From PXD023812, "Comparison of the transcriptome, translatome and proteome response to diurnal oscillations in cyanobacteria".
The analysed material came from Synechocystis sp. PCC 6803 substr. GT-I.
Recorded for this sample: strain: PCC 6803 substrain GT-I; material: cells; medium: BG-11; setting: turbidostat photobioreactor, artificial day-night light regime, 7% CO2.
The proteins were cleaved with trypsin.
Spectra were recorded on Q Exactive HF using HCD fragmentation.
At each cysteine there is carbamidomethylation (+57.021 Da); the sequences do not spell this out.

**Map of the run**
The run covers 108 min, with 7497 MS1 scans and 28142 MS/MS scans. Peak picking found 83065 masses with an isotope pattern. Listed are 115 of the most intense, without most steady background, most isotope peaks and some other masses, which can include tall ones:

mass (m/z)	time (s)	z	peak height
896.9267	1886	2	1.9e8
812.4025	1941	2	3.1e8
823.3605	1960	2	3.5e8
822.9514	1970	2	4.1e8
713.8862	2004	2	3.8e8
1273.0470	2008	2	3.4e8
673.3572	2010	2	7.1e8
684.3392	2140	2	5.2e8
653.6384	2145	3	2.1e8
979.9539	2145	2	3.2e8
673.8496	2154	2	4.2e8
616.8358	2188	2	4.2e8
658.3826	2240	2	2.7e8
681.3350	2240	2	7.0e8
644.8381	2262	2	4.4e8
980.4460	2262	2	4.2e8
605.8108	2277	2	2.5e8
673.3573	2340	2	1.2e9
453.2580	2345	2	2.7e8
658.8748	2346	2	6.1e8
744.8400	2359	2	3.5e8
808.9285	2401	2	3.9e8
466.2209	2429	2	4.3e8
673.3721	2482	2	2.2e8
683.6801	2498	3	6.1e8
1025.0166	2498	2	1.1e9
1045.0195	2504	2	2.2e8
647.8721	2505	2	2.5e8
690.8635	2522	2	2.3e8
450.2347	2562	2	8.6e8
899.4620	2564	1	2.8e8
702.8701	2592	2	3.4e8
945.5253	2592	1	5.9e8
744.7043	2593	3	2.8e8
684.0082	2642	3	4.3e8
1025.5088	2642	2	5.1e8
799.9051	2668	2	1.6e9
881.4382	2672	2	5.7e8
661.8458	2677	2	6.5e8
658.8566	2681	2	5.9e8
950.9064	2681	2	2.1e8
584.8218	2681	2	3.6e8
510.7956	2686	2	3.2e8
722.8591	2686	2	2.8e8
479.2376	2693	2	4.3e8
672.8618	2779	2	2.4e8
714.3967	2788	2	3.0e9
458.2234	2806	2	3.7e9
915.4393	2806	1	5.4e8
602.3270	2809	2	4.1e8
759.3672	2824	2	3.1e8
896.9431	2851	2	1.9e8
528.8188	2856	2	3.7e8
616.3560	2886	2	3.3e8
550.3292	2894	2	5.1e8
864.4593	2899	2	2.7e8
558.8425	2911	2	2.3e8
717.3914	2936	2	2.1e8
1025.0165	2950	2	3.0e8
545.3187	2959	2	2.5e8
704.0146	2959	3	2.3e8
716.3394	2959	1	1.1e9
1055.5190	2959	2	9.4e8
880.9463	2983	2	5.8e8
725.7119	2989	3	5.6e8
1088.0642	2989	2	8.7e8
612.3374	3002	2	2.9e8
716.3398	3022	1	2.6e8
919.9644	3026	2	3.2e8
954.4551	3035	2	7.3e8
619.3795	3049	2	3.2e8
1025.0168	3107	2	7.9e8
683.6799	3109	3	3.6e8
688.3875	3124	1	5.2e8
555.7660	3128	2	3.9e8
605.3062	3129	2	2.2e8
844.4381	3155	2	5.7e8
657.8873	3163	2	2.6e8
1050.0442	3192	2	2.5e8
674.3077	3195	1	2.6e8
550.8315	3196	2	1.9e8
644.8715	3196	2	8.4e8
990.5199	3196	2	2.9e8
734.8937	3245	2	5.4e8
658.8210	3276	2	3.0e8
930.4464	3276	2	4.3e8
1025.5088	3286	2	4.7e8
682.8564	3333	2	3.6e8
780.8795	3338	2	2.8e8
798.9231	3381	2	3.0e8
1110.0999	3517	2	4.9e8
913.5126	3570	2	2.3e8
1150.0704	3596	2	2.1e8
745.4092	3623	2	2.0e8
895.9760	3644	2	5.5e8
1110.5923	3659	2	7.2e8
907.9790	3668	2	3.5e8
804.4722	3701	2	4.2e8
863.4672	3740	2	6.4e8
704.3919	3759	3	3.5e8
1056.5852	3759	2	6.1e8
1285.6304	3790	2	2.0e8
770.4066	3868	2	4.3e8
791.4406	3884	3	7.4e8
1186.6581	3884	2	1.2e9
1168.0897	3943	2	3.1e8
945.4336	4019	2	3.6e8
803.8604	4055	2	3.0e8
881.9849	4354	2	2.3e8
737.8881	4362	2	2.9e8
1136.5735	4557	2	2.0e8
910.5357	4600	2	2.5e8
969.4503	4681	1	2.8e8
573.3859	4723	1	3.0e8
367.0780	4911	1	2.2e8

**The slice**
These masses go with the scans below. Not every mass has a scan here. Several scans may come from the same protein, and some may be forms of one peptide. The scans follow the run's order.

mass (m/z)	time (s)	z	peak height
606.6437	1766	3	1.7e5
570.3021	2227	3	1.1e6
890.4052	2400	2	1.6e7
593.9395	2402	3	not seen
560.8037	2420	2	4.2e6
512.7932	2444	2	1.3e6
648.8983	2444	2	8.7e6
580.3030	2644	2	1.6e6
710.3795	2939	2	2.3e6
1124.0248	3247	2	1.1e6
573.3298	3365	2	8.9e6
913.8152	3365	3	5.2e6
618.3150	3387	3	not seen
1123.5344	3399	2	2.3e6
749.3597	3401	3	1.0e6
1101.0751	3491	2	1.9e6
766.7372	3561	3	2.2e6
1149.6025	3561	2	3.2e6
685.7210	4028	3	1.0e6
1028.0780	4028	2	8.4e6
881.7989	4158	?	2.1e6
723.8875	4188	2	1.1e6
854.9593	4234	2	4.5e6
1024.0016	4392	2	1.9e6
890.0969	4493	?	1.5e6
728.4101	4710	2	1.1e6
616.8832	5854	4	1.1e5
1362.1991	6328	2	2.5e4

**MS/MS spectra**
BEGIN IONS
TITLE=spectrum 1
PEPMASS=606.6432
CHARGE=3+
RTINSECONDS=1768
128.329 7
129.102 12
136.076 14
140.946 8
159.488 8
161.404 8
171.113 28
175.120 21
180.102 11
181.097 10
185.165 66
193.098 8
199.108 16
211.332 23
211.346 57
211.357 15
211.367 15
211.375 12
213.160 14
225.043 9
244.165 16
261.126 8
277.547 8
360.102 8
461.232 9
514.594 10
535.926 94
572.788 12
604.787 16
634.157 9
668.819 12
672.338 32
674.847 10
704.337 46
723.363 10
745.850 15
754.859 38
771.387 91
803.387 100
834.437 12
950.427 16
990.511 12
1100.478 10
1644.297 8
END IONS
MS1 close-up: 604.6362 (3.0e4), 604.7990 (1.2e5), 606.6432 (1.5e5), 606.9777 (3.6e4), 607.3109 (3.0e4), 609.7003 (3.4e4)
Suggested sequence: VIPTAQATN(deam)LTM(ox)NRDR
Match probability: 80%
Other candidates: VIPTAQATNLTM(ox)N(deam)RDR 5%
These differ only in where the modification sits.
Source protein: Formate-dependent phosphoribosylglycinamide formyltransferase (purT, Q55336)
Fragment ions for the leading candidate: 175.120 y1, 185.165 a2, 213.160 b2, 461.232 y7^2, 535.926 y14^3, 572.788 y10-CH4SO^2, 604.787 y10^2, 668.819 y11^2, 672.338 y12-CH4SO^2, 704.337 y12^2, 745.850 y13-H2O^2, 754.859 y13^2, 771.387 y14-CH4SO^2, 803.387 y14^2

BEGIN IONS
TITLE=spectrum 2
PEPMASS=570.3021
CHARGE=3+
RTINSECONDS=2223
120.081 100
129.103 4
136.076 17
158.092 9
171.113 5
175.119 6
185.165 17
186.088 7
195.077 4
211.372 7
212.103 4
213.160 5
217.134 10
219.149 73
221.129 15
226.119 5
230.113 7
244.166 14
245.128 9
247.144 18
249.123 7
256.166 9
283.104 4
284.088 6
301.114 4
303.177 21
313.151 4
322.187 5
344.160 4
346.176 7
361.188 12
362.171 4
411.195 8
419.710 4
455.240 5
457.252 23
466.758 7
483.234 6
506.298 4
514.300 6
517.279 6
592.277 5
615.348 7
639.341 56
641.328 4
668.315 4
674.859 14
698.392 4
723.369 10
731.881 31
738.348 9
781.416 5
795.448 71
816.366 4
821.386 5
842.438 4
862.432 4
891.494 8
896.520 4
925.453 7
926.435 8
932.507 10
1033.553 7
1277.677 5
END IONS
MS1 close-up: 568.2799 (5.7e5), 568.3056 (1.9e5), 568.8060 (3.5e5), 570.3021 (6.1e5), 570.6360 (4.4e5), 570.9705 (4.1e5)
Suggested sequence: FVNAPFTHPQIPQGR
Match probability: 99%
Source protein: Serine esterase (sll1284, P73192)
Fragment ions: 120.081 immonium F, 158.092 y1-NH3, 175.119 y1, 186.088 internal NA, 217.134 internal PF-CO, 219.149 a2, 221.129 internal FT-CO, 226.119 internal PQ, 245.128 internal PF, 247.144 b2, 249.123 internal FT, 344.160 b3-NH3, 346.176 internal PFT, 361.188 b3, 457.252 y4, 466.758 y8^2, 483.234 internal PFTH, 517.279 y9^2, 639.341 y11^2, 674.859 y12^2, 698.392 y6, 723.369 y13-NH3^2, 731.881 y13^2, 781.416 y14^2, 795.448 y7, 932.507 y8, 1033.553 y9, 1277.677 y11

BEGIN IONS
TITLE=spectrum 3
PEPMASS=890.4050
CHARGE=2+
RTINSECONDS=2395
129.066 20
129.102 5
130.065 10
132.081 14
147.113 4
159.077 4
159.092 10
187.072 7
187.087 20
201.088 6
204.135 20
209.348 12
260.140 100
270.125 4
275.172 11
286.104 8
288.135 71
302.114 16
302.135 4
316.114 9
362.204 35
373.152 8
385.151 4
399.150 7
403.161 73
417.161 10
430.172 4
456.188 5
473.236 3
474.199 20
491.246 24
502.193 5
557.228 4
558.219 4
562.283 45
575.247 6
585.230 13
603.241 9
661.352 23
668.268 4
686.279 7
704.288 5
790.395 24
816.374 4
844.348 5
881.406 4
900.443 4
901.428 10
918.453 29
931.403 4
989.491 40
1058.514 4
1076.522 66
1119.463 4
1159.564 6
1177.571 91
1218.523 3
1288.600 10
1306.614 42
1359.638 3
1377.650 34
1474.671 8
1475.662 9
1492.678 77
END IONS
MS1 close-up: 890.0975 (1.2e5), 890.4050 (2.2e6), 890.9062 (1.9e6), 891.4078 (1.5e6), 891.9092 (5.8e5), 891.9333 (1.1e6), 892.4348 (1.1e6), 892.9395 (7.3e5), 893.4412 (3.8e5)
Suggested sequence: TWDAETSAQEVAESAGK
Match probability: 99%
Source protein: Metalloprotease slr1322 (slr1322, P74002)
Fragment ions: 129.066 internal AG, 129.102 y1-H2O, 147.113 y1, 159.077 internal SA, 159.092 immonium W, 187.072 internal DA, 201.088 internal AE, 204.135 y2, 260.140 a2, 270.125 b2-H2O, 275.172 y3, 288.135 b2, 302.114 internal WD, 302.135 internal AET, 316.114 internal DAE, 362.204 y4, 373.152 internal WDA, 385.151 b3-H2O, 403.161 b3, 417.161 internal DAET, 456.188 b4-H2O, 473.236 y5-H2O, 474.199 b4, 491.246 y5, 502.193 internal WDAE, 562.283 y6, 575.247 a5, 585.230 b5-H2O, 603.241 b5, 661.352 y7, 686.279 b6-H2O, 704.288 b6, 790.395 y8, 844.348 b8-H2O, 881.406 precursor-H2O^2, 900.443 y9-H2O, 901.428 y9-NH3, 918.453 y9, 989.491 y10, 1058.514 y11-H2O, 1076.522 y11, 1119.463 b10, 1159.564 y12-H2O, 1177.571 y12, 1218.523 b11, 1288.600 y13-H2O, 1306.614 y13, 1359.638 y14-H2O, 1377.650 y14, 1474.671 y15-H2O, 1475.662 y15-NH3, 1492.678 y15

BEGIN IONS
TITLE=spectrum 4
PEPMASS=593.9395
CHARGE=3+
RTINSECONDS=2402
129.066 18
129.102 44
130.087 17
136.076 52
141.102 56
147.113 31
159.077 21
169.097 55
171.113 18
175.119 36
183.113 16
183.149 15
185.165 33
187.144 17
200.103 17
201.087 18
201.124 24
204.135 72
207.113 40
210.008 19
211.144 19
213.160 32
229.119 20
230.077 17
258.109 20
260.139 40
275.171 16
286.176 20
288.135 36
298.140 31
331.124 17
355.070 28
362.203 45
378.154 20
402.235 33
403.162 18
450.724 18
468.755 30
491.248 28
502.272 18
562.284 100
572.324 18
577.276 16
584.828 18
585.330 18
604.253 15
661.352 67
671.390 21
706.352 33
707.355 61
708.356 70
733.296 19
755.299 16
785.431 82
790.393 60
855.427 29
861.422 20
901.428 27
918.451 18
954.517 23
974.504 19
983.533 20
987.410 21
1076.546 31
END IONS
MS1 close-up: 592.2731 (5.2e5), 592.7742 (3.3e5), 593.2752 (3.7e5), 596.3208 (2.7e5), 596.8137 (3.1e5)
Same neutral mass as scan 3, in a different charge state and at about the same time. The peaks in common include scan 3's y2, y3, y4, y5, y6, y7, y8 and y9.
Suggested sequence: TWDAETSAQEVAESAGK
Match probability: 99%
Source protein: Metalloprotease slr1322 (slr1322, P74002)
Fragment ions: 129.102 y1-H2O, 130.087 y1-NH3, 147.113 y1, 204.135 y2, 260.139 a2, 275.171 y3, 288.135 b2, 362.203 y4, 403.162 b3, 450.724 y9-H2O^2, 491.248 y5, 562.284 y6, 661.352 y7, 790.393 y8, 901.428 y9-NH3, 918.451 y9

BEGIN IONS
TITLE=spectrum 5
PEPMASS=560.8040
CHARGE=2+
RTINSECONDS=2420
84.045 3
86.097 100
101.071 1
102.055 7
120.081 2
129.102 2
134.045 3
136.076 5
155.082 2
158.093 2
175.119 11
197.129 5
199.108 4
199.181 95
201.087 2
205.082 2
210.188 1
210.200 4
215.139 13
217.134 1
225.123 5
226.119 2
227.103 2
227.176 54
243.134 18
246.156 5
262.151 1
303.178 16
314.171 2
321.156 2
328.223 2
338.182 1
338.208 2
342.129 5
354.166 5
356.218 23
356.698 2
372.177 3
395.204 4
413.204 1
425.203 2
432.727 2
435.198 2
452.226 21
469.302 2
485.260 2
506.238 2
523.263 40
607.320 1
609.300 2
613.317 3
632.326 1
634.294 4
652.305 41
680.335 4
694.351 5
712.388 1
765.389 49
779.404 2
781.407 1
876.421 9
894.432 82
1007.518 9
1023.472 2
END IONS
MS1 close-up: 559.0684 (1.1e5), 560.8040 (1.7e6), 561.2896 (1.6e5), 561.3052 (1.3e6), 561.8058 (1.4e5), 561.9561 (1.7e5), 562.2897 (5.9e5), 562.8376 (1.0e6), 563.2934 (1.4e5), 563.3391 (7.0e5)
Suggested sequence: LLELEAGGYR
Match probability: 99%
Source protein: Formate-dependent phosphoribosylglycinamide formyltransferase (purT, Q55336)
Fragment ions: 84.045 immonium E-H2O, 86.097 immonium L/I, 102.055 immonium E, 136.076 immonium Y, 158.093 y1-NH3, 175.119 y1, 199.181 a2, 201.087 internal EA, 215.139 internal LE-CO, 225.123 internal LE-H2O, 227.176 b2, 243.134 internal LE, 314.171 internal LEA, 321.156 y2-NH3, 328.223 a3, 338.182 y2, 338.208 b3-H2O, 354.166 internal ELE-H2O, 356.218 b3, 372.177 internal ELE, 395.204 y3, 435.198 y4-NH3, 452.226 y4, 469.302 b4, 485.260 internal LELE, 506.238 y5-NH3, 523.263 y5, 634.294 y6-H2O, 652.305 y6, 765.389 y7, 876.421 y8-H2O, 894.432 y8, 1007.518 y9

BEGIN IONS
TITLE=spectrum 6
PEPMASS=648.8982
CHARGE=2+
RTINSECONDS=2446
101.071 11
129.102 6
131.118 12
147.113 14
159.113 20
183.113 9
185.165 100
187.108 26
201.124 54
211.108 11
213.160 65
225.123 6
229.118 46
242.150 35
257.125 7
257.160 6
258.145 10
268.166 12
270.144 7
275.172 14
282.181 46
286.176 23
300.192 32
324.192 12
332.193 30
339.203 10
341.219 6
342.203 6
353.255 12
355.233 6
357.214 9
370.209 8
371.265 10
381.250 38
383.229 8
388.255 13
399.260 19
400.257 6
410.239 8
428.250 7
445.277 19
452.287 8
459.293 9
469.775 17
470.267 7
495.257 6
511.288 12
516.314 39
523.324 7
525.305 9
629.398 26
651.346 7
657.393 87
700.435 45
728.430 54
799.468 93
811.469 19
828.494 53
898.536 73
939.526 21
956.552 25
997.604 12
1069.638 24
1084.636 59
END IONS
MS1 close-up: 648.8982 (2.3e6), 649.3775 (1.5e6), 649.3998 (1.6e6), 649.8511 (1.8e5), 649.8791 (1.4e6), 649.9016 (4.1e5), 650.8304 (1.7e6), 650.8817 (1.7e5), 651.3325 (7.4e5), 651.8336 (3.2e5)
Suggested sequence: LVSVVAAPTALQK
Match probability: 99%
Source protein: Uracil phosphoribosyltransferase (upp, P72753)
Fragment ions: 101.071 immonium Q, 129.102 y1-H2O, 147.113 y1, 159.113 internal VS-CO, 185.165 a2, 187.108 internal VS, 213.160 b2, 242.150 internal LQ, 257.160 y2-H2O, 258.145 y2-NH3, 268.166 internal VSV-H2O, 270.144 internal APT, 275.172 y2, 282.181 b3-H2O, 286.176 internal VSV, 300.192 b3, 339.203 internal VAAP, 341.219 internal VVAA, 357.214 internal SVVA, 371.265 a4, 381.250 b4-H2O, 383.229 internal PTAL, 388.255 y3, 399.260 b4, 459.293 y4, 511.288 internal PTALQ, 657.393 y6, 728.430 y7, 799.468 y8, 898.536 y9, 997.604 y10, 1084.636 y11
Likely interfering peptide: EVLQQAIALGQK (2+, m/z 649.38): 229.118 b2, 332.193 y3, 342.203 b3, 445.277 y4, 516.314 y5, 629.398 y6, 700.435 y7, 828.494 y8, 956.552 y9, 1069.638 y10

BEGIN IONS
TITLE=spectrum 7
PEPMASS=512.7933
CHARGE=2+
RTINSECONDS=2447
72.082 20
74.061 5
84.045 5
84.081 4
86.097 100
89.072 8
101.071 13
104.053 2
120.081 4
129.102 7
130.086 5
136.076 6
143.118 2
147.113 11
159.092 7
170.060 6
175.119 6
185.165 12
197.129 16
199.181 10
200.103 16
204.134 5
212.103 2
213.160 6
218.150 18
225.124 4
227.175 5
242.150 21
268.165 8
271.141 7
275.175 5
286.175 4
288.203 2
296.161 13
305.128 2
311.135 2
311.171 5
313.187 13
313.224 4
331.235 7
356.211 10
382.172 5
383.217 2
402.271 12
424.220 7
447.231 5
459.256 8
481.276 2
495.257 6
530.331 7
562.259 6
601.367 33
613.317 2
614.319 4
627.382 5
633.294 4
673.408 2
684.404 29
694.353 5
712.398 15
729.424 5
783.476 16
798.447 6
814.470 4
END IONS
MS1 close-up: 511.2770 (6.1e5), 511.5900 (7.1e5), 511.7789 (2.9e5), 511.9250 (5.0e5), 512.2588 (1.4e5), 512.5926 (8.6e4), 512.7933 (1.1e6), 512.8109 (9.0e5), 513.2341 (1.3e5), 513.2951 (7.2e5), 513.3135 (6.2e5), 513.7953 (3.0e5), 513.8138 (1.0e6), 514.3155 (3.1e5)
Suggested sequence: (pyro)-QLAQAQAIAK
Match probability: 99%
Source protein: Formate-dependent phosphoribosylglycinamide formyltransferase (purT, Q55336)
Fragment ions: 84.045 a1, 84.081 immonium K-NH3, 86.097 immonium L/I, 101.071 immonium Q, 129.102 y1-H2O, 130.086 y1-NH3, 147.113 y1, 197.129 a2, 200.103 internal AQ, 218.150 y2, 225.124 b2, 268.165 a3, 271.141 internal AQA, 296.161 b3, 313.187 internal LAQ, 313.224 y3-H2O, 331.235 y3, 402.271 y4, 424.220 b4, 495.257 b5, 530.331 y5, 601.367 y6, 694.353 b7, 712.398 y7-NH3, 729.424 y7
Likely interfering peptide: AGIVGLPNVGK (2+, m/z 512.81): 204.134 y2, 242.150 b3, 627.382 y6, 684.404 y7, 783.476 y8

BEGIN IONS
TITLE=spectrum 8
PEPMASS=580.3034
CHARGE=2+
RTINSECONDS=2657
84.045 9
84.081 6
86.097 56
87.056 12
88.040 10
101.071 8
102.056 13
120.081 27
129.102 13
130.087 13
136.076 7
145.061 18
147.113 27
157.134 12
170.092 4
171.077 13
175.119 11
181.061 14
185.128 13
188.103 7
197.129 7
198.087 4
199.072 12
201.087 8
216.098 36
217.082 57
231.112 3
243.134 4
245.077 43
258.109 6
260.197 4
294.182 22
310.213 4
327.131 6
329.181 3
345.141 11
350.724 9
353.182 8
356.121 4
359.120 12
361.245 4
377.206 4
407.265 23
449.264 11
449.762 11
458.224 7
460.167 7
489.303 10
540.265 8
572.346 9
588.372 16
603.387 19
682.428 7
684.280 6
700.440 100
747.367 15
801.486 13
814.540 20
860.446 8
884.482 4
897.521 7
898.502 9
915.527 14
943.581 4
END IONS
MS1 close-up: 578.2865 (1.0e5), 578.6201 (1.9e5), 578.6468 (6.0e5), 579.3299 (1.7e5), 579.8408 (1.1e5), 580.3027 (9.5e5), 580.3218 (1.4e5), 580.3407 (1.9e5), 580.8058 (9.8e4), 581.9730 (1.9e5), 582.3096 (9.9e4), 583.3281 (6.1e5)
Suggested sequence: DENTPPVLFK
Match probability: 99%
Source protein: Uracil phosphoribosyltransferase (upp, P72753)
Fragment ions: 84.045 immonium E-H2O, 84.081 immonium K-NH3, 86.097 immonium L/I, 87.056 immonium N, 88.040 a1, 102.056 immonium E, 120.081 immonium F, 129.102 y1-H2O, 130.087 y1-NH3, 147.113 y1, 188.103 internal NT-CO, 197.129 internal PV, 198.087 internal NT-H2O, 216.098 internal NT, 217.082 a2, 245.077 b2, 294.182 y2, 310.213 internal PVL, 327.131 internal ENT-H2O, 345.141 internal ENT, 350.724 y6^2, 359.120 b3, 407.265 y3, 449.264 y8-H2O^2, 449.762 y8-H2O^2 M+1, 460.167 b4, 489.303 y4-NH3, 603.387 y5, 700.440 y6, 801.486 y7, 897.521 y8-H2O, 898.502 y8-NH3, 915.527 y8

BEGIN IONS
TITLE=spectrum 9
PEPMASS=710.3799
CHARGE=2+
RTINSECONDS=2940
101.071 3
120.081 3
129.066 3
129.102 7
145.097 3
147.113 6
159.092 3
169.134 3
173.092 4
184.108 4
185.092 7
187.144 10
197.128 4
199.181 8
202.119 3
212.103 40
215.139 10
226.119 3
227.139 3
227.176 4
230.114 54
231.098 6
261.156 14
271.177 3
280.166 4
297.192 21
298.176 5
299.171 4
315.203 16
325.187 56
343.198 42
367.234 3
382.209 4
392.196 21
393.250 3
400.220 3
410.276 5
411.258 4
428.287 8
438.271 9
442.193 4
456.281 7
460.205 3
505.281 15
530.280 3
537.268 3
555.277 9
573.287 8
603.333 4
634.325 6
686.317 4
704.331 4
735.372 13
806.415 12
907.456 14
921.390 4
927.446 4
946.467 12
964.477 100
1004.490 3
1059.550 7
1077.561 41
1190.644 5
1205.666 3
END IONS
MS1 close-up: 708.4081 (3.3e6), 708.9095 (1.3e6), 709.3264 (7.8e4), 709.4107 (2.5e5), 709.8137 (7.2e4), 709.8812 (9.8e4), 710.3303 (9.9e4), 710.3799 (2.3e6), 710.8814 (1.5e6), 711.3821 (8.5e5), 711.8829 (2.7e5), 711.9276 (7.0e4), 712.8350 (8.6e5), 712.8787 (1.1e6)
Suggested sequence: GATLIGTATEIMNK
Match probability: 99%
Source protein: Metalloprotease slr1322 (slr1322, P74002)
Fragment ions: 101.071 a2, 129.066 b2, 129.102 y1-H2O, 145.097 internal AT-CO, 147.113 y1, 173.092 internal AT, 187.144 internal TL-CO, 197.128 internal TL-H2O, 199.181 internal LI-CO, 202.119 a3, 212.103 b3-H2O, 215.139 internal TL, 227.176 internal LI, 230.114 b3, 231.098 internal TE, 261.156 y2, 315.203 a4, 325.187 b4-H2O, 343.198 b4, 392.196 y3, 428.287 a5, 438.271 b5-H2O, 456.281 b5, 505.281 y4, 530.280 y10-H2O^2, 634.325 y5, 735.372 y6, 806.415 y7, 907.456 y8, 946.467 y9-H2O, 964.477 y9, 1059.550 y10-H2O, 1077.561 y10, 1190.644 y11

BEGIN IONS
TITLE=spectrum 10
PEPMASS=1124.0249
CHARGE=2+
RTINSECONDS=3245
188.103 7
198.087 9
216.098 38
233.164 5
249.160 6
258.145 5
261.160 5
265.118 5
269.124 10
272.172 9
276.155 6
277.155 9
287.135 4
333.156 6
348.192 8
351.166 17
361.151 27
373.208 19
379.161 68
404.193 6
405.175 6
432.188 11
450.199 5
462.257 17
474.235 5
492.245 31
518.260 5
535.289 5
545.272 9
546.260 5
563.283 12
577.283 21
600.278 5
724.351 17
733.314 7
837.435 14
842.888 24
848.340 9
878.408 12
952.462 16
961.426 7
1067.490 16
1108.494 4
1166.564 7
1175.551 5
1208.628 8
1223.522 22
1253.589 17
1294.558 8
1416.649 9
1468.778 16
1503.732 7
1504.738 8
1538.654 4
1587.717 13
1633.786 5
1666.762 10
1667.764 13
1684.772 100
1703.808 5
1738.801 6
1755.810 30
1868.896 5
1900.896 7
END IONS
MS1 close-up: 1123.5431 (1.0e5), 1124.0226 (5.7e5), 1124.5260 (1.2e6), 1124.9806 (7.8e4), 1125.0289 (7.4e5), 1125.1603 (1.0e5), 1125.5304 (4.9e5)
Suggested sequence: NTYIAPGNYSVDDIFN(deam)SVEK
Match probability: 99%
Source protein: Metalloprotease slr1322 (slr1322, P74002)
Fragment ions: 188.103 a2, 198.087 b2-H2O, 216.098 b2, 233.164 internal IF-CO, 249.160 internal YI-CO, 258.145 y2-H2O, 261.160 internal IF, 265.118 internal TY, 269.124 internal PGN, 276.155 y2, 277.155 internal YI, 348.192 internal YIA, 351.166 a3, 361.151 b3-H2O, 379.161 b3, 432.188 internal PGNY, 462.257 y4, 474.235 b4-H2O, 492.245 b4, 535.289 a5, 545.272 b5-H2O, 546.260 b5-NH3, 563.283 b5, 577.283 y5, 724.351 y6, 837.435 y7, 842.888 y15^2, 878.408 y16^2, 952.462 y8, 1067.490 y9, 1166.564 y10, 1253.589 y11, 1416.649 y12, 1587.717 y14, 1666.762 y15-H2O, 1667.764 y15-H2O M+1, 1684.772 y15, 1755.810 y16, 1868.896 y17

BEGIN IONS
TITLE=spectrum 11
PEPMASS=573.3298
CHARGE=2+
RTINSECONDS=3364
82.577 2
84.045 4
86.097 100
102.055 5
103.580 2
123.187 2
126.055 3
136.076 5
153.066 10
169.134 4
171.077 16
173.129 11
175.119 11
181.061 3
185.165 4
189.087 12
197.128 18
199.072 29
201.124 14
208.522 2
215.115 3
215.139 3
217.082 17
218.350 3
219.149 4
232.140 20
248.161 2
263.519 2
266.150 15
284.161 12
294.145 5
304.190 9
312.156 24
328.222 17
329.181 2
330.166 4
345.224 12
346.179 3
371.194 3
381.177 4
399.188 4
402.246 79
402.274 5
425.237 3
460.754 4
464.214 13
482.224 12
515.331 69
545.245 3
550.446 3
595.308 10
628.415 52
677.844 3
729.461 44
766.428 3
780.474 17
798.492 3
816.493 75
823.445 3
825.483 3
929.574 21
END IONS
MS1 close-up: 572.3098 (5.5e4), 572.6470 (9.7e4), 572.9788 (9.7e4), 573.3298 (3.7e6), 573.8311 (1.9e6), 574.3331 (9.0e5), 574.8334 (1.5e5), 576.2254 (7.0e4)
Suggested sequence: ESLSTLLGLGR
Match probability: 99%
Source protein: Metalloprotease slr1322 (slr1322, P74002)
Fragment ions: 84.045 immonium E-H2O, 86.097 immonium L/I, 102.055 a1, 173.129 internal SL-CO, 175.119 y1, 189.087 a2, 197.128 internal TL-H2O, 199.072 b2-H2O, 201.124 internal SL, 215.115 y2-NH3, 215.139 internal TL, 217.082 b2, 232.140 y2, 312.156 b3-H2O, 328.222 internal TLL, 330.166 b3, 345.224 y3, 399.188 b4-H2O, 402.246 y4, 515.331 y5, 628.415 y6, 729.461 y7, 816.493 y8, 929.574 y9

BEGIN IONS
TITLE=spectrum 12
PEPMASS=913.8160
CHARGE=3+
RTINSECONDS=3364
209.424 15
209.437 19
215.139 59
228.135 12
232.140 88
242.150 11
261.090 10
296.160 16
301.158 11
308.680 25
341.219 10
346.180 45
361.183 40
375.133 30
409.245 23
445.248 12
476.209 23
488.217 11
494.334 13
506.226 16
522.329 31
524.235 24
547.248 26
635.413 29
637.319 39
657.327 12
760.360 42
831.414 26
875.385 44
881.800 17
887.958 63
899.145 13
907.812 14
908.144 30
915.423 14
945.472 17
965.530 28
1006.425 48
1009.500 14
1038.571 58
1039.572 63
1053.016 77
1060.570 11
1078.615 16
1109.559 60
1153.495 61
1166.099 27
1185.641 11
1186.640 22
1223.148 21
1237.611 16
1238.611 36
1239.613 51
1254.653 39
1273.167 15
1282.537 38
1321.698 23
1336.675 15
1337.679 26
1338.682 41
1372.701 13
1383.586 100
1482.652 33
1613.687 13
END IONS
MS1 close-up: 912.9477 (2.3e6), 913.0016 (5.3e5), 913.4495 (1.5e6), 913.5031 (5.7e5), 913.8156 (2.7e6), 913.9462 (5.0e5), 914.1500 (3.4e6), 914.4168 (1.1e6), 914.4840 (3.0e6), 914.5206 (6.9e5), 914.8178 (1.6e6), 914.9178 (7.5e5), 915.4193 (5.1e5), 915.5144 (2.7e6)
Suggested sequence: PPTLLLSQDLPSLNYTTPGDRLDGR
Match probability: 99%
Source protein: Metalloprotease slr1322 (slr1322, P74002)
Fragment ions: 232.140 y2, 296.160 b3, 308.680 y5^2, 409.245 b4, 494.334 a5, 522.329 b5, 635.413 b6, 831.414 y15^2, 887.958 y16^2, 907.812 precursor-H2O^3, 908.144 precursor-NH3^3, 945.472 y17^2, 965.530 b9, 1009.500 y18^2, 1053.016 y19^2, 1078.615 b10, 1109.559 y20^2, 1166.099 y21^2, 1254.653 b23^2, 1273.167 y23^2, 1321.698 y24^2

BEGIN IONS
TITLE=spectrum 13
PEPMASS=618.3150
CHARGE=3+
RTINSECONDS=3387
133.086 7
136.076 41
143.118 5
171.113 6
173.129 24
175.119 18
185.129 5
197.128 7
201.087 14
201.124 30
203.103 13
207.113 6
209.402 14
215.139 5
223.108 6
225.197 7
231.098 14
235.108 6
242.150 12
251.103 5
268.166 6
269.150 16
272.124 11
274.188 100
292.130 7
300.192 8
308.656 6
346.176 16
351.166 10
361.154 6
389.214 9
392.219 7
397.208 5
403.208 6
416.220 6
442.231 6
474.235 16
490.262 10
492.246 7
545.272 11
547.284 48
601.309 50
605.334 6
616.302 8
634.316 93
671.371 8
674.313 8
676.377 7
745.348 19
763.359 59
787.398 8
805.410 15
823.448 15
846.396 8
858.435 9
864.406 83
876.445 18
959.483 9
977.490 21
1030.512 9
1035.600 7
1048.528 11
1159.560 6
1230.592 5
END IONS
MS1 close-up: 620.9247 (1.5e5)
Suggested sequence: LSYAGLAEALTESGTDVR
Match probability: 99%
Source protein: Formate-dependent phosphoribosylglycinamide formyltransferase (purT, Q55336)
Fragment ions: 136.076 immonium Y, 143.118 internal GL-CO, 171.113 internal GL, 173.129 a2, 175.119 y1, 185.129 internal LA, 197.128 internal LT-H2O, 201.087 internal AE, 201.124 b2, 203.103 internal TE-CO, 207.113 internal YA-CO, 215.139 internal LT, 223.108 internal SY-CO, 231.098 internal TE, 235.108 internal YA, 242.150 internal AGL, 251.103 internal SY, 272.124 internal AEA, 274.188 y2, 292.130 internal YAG, 308.656 y6-H2O^2, 346.176 b3-H2O, 389.214 y3, 474.235 b5-H2O, 490.262 y4, 492.246 b5, 547.284 y5, 605.334 b6, 616.302 y6-H2O, 634.316 y6, 745.348 y7-H2O, 763.359 y7, 787.398 b8-H2O, 805.410 b8, 846.396 y8-H2O, 858.435 b9-H2O, 864.406 y8, 876.445 b9, 959.483 y9-H2O, 977.490 y9, 1030.512 y10-H2O, 1048.528 y10, 1159.560 y11-H2O, 1230.592 y12-H2O

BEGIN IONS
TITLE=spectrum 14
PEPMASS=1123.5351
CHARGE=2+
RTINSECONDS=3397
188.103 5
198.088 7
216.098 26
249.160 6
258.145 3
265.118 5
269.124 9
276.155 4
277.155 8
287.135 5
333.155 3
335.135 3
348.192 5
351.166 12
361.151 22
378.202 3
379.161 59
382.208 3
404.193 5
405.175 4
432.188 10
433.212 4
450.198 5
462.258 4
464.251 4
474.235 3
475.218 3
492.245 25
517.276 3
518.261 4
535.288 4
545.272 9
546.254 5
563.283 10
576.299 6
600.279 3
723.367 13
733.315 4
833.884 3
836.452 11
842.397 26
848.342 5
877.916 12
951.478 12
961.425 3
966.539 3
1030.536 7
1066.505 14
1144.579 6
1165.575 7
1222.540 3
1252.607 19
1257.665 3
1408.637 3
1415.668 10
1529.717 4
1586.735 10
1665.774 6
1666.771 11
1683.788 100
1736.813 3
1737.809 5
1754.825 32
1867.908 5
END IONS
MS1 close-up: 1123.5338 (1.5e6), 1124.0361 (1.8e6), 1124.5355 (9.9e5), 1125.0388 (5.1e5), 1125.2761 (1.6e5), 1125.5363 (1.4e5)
Against scan 10, the neutral mass is about 0.98 Da lighter. Shared peaks include that scan's b2, b3, b4, b5, y2 and y4. Shifted by that mass: scan 10's y5 to 576.299, y6 to 723.367, y7 to 836.452, y8 to 951.478, y9 to 1066.505.
Suggested sequence: NTYIAPGNYSVDDIFNSVEK
Match probability: 99%
Source protein: Metalloprotease slr1322 (slr1322, P74002)
Fragment ions: 188.103 a2, 198.088 b2-H2O, 216.098 b2, 249.160 internal YI-CO, 258.145 y2-H2O, 265.118 internal TY, 269.124 internal PGN, 276.155 y2, 277.155 internal YI, 335.135 internal GNY, 348.192 internal YIA, 351.166 a3, 361.151 b3-H2O, 378.202 internal TYI, 379.161 b3, 432.188 internal PGNY, 462.258 y4, 464.251 a4, 474.235 b4-H2O, 475.218 b4-NH3, 492.245 b4, 535.288 a5, 545.272 b5-H2O, 546.254 b5-NH3, 563.283 b5, 576.299 y5, 723.367 y6, 833.884 y15-NH3^2, 836.452 y7, 842.397 y15^2, 877.916 y16^2, 951.478 y8, 1066.505 y9, 1165.575 y10, 1252.607 y11, 1415.668 y12, 1529.717 y13, 1586.735 y14, 1665.774 y15-H2O, 1666.771 y15-NH3, 1683.788 y15, 1736.813 y16-H2O, 1737.809 y16-NH3, 1754.825 y16, 1867.908 y17

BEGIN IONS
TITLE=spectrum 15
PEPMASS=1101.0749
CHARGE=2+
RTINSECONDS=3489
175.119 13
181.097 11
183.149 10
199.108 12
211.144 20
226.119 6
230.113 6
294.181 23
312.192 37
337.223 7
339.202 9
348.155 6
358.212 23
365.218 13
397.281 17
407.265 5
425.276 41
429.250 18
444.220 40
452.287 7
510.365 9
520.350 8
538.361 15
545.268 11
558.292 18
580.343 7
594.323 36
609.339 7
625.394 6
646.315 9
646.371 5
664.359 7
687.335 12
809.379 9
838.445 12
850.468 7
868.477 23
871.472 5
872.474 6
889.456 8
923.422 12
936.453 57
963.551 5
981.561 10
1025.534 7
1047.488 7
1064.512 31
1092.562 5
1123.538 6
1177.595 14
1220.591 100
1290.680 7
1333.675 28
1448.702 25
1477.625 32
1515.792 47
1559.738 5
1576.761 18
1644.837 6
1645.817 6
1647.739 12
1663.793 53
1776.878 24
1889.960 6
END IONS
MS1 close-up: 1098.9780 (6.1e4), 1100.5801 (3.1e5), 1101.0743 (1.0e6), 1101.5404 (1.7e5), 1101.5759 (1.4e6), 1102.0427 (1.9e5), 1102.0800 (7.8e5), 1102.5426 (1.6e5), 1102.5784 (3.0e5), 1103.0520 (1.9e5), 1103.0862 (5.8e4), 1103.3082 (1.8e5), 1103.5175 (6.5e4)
Suggested sequence: PTLLLSQDLPSLNYTTPGDR
Match probability: 99%
Source protein: Metalloprotease slr1322 (slr1322, P74002)
Fragment ions: 175.119 y1, 181.097 b2-H2O, 183.149 internal LP-CO, 199.108 b2, 211.144 internal LP, 294.181 b3-H2O, 312.192 b3, 397.281 a4, 407.265 b4-H2O, 425.276 b4, 444.220 y4, 510.365 a5, 520.350 b5-H2O, 538.361 b5, 545.268 y5, 625.394 b6, 646.315 y6, 809.379 y7, 850.468 b8-H2O, 868.477 b8, 923.422 y8, 963.551 b9-H2O, 981.561 b9, 1092.562 precursor-NH3^2, 1123.538 y10, 1220.591 y11, 1333.675 y12, 1448.702 y13, 1559.738 y14-NH3, 1576.761 y14, 1663.793 y15, 1776.878 y16, 1889.960 y17

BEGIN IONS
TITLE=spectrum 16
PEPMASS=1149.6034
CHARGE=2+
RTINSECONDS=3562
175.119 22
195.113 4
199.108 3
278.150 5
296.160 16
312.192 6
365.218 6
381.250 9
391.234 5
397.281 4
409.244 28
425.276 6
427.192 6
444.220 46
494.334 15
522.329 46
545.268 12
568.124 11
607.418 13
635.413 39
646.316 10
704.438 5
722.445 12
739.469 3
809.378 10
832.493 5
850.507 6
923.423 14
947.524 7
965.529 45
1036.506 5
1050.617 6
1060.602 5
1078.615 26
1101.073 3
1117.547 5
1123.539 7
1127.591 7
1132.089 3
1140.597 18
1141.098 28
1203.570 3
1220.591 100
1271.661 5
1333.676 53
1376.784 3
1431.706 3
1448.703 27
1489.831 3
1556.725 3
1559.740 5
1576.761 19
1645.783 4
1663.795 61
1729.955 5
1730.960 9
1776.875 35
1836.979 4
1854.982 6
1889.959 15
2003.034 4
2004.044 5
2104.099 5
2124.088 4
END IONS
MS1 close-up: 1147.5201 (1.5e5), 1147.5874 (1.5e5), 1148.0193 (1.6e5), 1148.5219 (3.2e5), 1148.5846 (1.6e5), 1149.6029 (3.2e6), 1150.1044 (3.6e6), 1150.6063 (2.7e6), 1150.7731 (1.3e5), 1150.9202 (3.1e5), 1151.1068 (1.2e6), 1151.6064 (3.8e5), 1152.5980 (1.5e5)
Compared with scan 15, this peptide measures about 97.06 Da heavier. The peaks in common include that scan's y10, y11, y12, y13, y14, y15, y16 and y17. Shifted by that mass: scan 15's b2 to 296.160 (b3 here), b3 to 409.244 (b4 here), b4 to 522.329 (b5 here), b5 to 635.413 (b6 here), b6 to 722.445 (b7 here).
Suggested sequence: PPTLLLSQDLPSLNYTTPGDR
Match probability: 99%
Source protein: Metalloprotease slr1322 (slr1322, P74002)
Fragment ions: 175.119 y1, 195.113 b2, 199.108 internal PT, 278.150 b3-H2O, 296.160 b3, 312.192 internal PTL, 381.250 a4, 391.234 b4-H2O, 409.244 b4, 425.276 internal PTLL, 427.192 y4-NH3, 444.220 y4, 494.334 a5, 522.329 b5, 545.268 y5, 607.418 a6, 635.413 b6, 646.316 y6, 704.438 b7-H2O, 722.445 b7, 809.378 y7, 832.493 b8-H2O, 850.507 b8, 923.423 y8, 947.524 b9-H2O, 965.529 b9, 1036.506 y9, 1050.617 a10, 1060.602 b10-H2O, 1078.615 b10, 1101.073 y20^2, 1123.539 y10, 1140.597 precursor-H2O^2, 1141.098 precursor-NH3^2, 1203.570 y11-NH3, 1220.591 y11, 1333.676 y12, 1448.703 y13, 1489.831 b14, 1559.740 y14-NH3, 1576.761 y14, 1645.783 y15-H2O, 1663.795 y15, 1776.875 y16, 1836.979 b17-H2O, 1854.982 b17, 1889.959 y17, 2003.034 y18, 2004.044 y18 M+1, 2104.099 y19, 2124.088 b20

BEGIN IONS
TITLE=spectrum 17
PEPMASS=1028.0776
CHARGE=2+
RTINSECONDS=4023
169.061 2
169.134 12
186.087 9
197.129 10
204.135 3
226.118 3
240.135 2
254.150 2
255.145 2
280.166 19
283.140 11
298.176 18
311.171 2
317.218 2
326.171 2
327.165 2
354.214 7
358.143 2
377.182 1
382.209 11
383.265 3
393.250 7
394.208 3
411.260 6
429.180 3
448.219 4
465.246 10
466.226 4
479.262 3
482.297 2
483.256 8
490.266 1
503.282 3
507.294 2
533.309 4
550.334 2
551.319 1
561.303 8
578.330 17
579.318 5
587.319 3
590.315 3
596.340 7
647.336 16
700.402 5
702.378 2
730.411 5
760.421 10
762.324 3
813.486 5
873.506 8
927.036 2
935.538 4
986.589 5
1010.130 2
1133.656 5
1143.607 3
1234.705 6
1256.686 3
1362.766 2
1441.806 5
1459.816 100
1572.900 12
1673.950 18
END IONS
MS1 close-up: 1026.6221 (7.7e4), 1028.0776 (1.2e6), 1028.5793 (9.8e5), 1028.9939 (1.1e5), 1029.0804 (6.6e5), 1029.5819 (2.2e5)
Suggested sequence: ANPVTLPQTFLLLGSGELGK
Match probability: 99%
Source protein: Formate-dependent phosphoribosylglycinamide formyltransferase (purT, Q55336)
Fragment ions: 169.061 b2-NH3, 169.134 internal PV-CO, 186.087 b2, 197.129 internal PV, 204.135 y2, 226.118 internal PQ, 255.145 a3, 280.166 internal PVT-H2O, 283.140 b3, 298.176 internal PVT, 311.171 internal NPV, 317.218 y3, 327.165 internal PQT, 354.214 a4, 377.182 internal QTF, 382.209 b4, 411.260 internal PVTL, 465.246 b5-H2O, 466.226 b5-NH3, 483.256 b5, 490.266 internal QTFL, 503.282 y5, 578.330 b6-H2O, 579.318 b6-NH3, 587.319 internal PQTFL, 590.315 y6, 596.340 b6, 647.336 y7, 700.402 internal PQTFLL, 730.411 y14^2, 760.421 y8, 873.506 y9, 935.538 y18^2, 986.589 y10, 1133.656 y11, 1234.705 y12, 1362.766 y13, 1441.806 y14-H2O, 1459.816 y14, 1572.900 y15, 1673.950 y16

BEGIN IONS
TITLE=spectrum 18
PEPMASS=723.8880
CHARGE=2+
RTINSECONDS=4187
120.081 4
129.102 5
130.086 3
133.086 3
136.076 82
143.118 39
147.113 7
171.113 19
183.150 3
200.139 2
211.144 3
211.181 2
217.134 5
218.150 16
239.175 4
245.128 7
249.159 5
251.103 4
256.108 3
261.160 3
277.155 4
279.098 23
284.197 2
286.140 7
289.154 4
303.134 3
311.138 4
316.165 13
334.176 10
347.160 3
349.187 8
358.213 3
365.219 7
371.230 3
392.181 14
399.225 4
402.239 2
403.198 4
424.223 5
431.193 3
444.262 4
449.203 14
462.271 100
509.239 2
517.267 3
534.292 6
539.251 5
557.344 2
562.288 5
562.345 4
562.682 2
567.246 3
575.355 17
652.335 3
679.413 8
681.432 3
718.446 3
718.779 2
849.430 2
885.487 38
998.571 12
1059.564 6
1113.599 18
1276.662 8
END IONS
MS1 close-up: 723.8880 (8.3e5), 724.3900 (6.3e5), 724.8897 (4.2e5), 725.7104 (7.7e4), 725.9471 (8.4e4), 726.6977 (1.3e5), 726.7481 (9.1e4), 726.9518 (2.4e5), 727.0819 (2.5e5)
Suggested sequence: GLYDLYFLPFAK
Match probability: 99%
Source protein: Sll0254 protein (sll0254, P73872)
Fragment ions: 120.081 immonium F, 129.102 y1-H2O, 130.086 y1-NH3, 136.076 immonium Y, 143.118 a2, 147.113 y1, 171.113 b2, 183.150 internal LP-CO, 200.139 y2-H2O, 211.144 internal LP, 217.134 internal PF-CO, 218.150 y2, 245.128 internal PF, 249.159 internal LY-CO, 251.103 internal YD-CO, 261.160 internal FL, 277.155 internal LY, 279.098 internal YD, 311.138 internal YF, 316.165 b3-H2O, 334.176 b3, 358.213 internal FLP, 365.219 y3, 392.181 internal LYD, 424.223 internal LYF, 431.193 b4-H2O, 444.262 y4-H2O, 449.203 b4, 462.271 y4, 534.292 a5, 539.251 internal DLYF, 562.288 b5, 575.355 y5, 885.487 y7, 998.571 y8, 1113.599 y9, 1276.662 y10

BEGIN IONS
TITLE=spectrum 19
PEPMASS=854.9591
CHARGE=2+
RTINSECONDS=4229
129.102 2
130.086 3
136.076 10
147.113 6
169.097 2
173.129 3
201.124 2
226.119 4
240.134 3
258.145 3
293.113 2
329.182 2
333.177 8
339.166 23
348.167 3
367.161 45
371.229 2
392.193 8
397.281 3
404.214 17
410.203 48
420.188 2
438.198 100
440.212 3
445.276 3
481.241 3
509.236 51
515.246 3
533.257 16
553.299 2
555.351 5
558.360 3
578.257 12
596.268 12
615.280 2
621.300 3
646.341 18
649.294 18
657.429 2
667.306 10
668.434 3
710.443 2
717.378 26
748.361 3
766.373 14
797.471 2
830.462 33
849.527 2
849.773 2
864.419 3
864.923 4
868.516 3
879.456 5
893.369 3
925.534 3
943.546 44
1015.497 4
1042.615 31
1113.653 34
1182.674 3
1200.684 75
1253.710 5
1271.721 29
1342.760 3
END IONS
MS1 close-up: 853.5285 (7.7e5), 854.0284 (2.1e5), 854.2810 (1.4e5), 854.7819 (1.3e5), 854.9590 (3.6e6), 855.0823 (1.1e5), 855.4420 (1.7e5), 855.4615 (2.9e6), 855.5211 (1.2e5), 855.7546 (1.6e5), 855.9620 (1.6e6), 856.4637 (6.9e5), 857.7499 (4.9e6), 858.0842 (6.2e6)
Suggested sequence: (pyro)-QTGPAASAVILALEAGEK
Match probability: 98%
Source protein: Formate-dependent phosphoribosylglycinamide formyltransferase (purT, Q55336)
Fragment ions: 129.102 y1-H2O, 130.086 y1-NH3, 147.113 y1, 169.097 internal PA, 226.119 internal GPA, 240.134 internal PAA, 258.145 y2-H2O, 329.182 internal ASAV, 333.177 y3, 339.166 a4, 367.161 b4, 371.229 internal SAVI, 397.281 internal AVIL, 404.214 y4, 410.203 a5, 420.188 b5-H2O, 438.198 b5, 481.241 a6, 509.236 b6, 515.246 y5-H2O, 533.257 y5, 578.257 b7-H2O, 596.268 b7, 646.341 y6, 649.294 b8-H2O, 667.306 b8, 717.378 y7, 748.361 b9-H2O, 766.373 b9, 830.462 y8, 879.456 b10, 925.534 y9-H2O, 943.546 y9, 1042.615 y10, 1113.653 y11, 1182.674 y12-H2O, 1200.684 y12, 1253.710 y13-H2O, 1271.721 y13, 1342.760 y14

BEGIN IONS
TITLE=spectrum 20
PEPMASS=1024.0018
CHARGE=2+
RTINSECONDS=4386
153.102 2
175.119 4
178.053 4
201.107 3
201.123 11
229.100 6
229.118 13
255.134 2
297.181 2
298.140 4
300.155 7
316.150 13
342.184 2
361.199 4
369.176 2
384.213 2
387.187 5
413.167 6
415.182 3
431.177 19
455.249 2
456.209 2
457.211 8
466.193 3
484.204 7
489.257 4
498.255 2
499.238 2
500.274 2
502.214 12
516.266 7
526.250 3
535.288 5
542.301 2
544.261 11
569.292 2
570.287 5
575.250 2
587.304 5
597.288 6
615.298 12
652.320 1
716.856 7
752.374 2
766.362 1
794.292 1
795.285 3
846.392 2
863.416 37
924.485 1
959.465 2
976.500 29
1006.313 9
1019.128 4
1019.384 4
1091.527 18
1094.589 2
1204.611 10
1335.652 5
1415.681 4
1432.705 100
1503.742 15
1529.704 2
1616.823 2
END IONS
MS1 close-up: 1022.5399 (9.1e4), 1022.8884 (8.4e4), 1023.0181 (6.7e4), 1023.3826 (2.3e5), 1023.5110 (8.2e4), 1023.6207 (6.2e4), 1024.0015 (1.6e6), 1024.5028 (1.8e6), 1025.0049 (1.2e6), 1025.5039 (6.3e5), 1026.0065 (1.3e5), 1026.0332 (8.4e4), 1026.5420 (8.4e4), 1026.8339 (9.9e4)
Suggested sequence: DLSDLAPMLDLPNYQWR
Match probability: 99%
Source protein: Serine esterase (sll1284, P73192)
Fragment ions: 175.119 y1, 201.107 internal PM-CO, 201.123 a2, 229.100 internal PM, 229.118 b2, 298.140 b3-H2O, 300.155 internal DLA, 316.150 b3, 342.184 internal PML, 361.199 y2, 387.187 internal SDLA, 413.167 b4-H2O, 431.177 b4, 457.211 internal PMLD, 489.257 y3, 516.266 a5, 526.250 b5-H2O, 544.261 b5, 587.304 a6, 597.288 b6-H2O, 615.298 b6, 652.320 y4, 716.856 y11^2, 752.374 y12^2, 766.362 y5, 846.392 y6-NH3, 863.416 y6, 959.465 y7-NH3, 976.500 y7, 1091.527 y8, 1204.611 y9, 1335.652 y10, 1415.681 y11-NH3, 1432.705 y11, 1503.742 y12, 1616.823 y13

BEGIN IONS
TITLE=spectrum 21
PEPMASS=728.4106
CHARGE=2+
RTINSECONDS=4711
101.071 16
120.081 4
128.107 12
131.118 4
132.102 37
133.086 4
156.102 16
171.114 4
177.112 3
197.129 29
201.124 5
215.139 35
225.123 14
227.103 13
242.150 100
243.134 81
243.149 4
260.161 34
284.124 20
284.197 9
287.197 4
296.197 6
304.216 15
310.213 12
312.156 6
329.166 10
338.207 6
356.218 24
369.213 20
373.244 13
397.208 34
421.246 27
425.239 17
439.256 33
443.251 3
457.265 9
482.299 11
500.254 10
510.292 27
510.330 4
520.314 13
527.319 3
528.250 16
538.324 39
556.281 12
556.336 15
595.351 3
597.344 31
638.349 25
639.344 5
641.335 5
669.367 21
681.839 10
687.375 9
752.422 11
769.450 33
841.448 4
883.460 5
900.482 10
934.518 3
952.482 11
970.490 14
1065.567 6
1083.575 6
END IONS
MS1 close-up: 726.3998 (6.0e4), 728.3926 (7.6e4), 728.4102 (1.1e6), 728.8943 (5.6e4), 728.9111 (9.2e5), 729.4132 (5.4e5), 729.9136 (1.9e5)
Suggested sequence: ELLTVMPEGILQI
Match probability: 99%
Source protein: Sll0254 protein (sll0254, P73872)
Fragment ions: 101.071 immonium Q, 132.102 y1, 171.114 internal GI, 201.124 internal TV, 215.139 a2, 225.123 b2-H2O, 227.103 internal PE, 242.150 y2-H2O, 243.134 b2, 260.161 y2, 284.124 internal PEG, 284.197 internal GIL, 338.207 b3-H2O, 356.218 b3, 373.244 y3, 397.208 internal PEGI, 439.256 b4-H2O, 457.265 b4, 510.292 internal PEGIL, 538.324 b5-H2O, 556.336 b5, 638.349 internal PEGILQ, 669.367 b6-H2O, 687.375 b6, 752.422 y7-NH3, 769.450 y7, 883.460 y8-NH3, 900.482 y8, 952.482 b9-H2O, 970.490 b9, 1065.567 b10-H2O, 1083.575 b10

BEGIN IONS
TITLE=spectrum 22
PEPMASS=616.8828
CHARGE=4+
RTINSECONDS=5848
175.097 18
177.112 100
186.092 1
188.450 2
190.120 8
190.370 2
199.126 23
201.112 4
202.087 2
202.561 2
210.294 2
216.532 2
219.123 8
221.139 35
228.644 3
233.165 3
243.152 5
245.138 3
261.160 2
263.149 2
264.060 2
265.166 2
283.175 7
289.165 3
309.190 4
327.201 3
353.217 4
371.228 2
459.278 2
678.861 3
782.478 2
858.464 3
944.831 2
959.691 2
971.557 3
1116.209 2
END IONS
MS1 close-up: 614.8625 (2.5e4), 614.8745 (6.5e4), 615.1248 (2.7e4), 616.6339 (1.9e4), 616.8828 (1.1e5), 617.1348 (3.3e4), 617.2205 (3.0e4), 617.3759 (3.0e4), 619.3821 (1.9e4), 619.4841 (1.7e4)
Suggested sequence: no peptide assigned

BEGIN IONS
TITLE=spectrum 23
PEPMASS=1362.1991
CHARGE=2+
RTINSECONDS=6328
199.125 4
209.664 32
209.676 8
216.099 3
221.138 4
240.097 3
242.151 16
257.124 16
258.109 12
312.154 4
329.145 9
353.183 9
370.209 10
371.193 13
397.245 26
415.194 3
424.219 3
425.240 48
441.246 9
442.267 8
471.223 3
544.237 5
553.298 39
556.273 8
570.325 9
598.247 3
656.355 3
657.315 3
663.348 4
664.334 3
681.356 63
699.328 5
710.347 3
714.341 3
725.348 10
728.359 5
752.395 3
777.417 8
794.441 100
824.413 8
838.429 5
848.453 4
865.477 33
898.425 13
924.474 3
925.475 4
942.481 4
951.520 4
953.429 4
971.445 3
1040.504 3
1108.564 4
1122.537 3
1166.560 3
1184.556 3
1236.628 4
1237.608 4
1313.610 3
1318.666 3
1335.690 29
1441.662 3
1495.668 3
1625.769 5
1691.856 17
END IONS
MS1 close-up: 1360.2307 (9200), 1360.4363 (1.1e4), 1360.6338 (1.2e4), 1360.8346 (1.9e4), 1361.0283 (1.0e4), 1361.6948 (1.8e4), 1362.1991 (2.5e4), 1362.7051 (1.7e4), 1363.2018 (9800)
Suggested sequence: no confident match

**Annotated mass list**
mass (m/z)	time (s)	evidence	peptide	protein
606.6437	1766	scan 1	VIPTAQATN(deam)LTM(ox)NRDR (site uncertain)	purT
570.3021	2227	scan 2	FVNAPFTHPQIPQGR	Serine esterase (P73192)
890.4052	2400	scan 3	TWDAETSAQEVAESAGK	slr1322
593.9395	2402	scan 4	TWDAETSAQEVAESAGK	slr1322
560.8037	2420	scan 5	LLELEAGGYR	purT
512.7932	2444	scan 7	(pyro)-QLAQAQAIAK	purT
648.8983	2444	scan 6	LVSVVAAPTALQK	upp
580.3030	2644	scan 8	DENTPPVLFK	upp
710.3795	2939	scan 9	GATLIGTATEIMNK	slr1322
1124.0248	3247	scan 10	NTYIAPGNYSVDDIFN(deam)SVEK	slr1322
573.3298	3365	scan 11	ESLSTLLGLGR	slr1322
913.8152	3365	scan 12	PPTLLLSQDLPSLNYTTPGDRLDGR	slr1322
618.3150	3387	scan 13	LSYAGLAEALTESGTDVR	purT
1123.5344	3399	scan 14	NTYIAPGNYSVDDIFNSVEK	slr1322
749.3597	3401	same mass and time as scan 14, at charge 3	NTYIAPGNYSVDDIFNSVEK	slr1322
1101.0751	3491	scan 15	PTLLLSQDLPSLNYTTPGDR	slr1322
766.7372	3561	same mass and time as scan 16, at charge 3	PPTLLLSQDLPSLNYTTPGDR	slr1322
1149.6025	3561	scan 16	PPTLLLSQDLPSLNYTTPGDR	slr1322
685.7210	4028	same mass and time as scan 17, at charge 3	ANPVTLPQTFLLLGSGELGK	purT
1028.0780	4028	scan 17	ANPVTLPQTFLLLGSGELGK	purT
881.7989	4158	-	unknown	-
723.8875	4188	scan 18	GLYDLYFLPFAK	Sll0254 protein (P73872)
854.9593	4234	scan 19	(pyro)-QTGPAASAVILALEAGEK	purT
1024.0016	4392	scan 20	DLSDLAPMLDLPNYQWR	Serine esterase (P73192)
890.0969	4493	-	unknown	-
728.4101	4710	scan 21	ELLTVMPEGILQI	Sll0254 protein (P73872)
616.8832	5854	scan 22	unknown	-
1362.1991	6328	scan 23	unknown	-

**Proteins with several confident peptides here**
- Scans 1, 5, 7, 13, 17 and 19: 6 peptides of Formate-dependent phosphoribosylglycinamide formyltransferase (purT, Q55336). These scans cover residues 2-21, 87-112, 240-249 and 314-349 of its 391 residues.
- Scans 2 and 20: 2 peptides of Serine esterase (sll1284, P73192). These scans cover residues 36-67 of its 204 residues.
- Scans 3, 4, 9, 10, 11, 12, 14, 15 and 16: 7 peptides of Metalloprotease slr1322 (slr1322, P74002). These scans cover residues 2-26, 29-39, 232-248, 377-396 and 435-448 of its 489 residues.
- Scans 6 and 8: 2 peptides of Uracil phosphoribosyltransferase (upp, P72753). These scans cover residues 24-33 and 165-177 of its 216 residues.
- Scans 18 and 21: 2 peptides of Sll0254 protein (sll0254, P73872). These scans cover residues 225-236 and 638-650 of its 650 residues.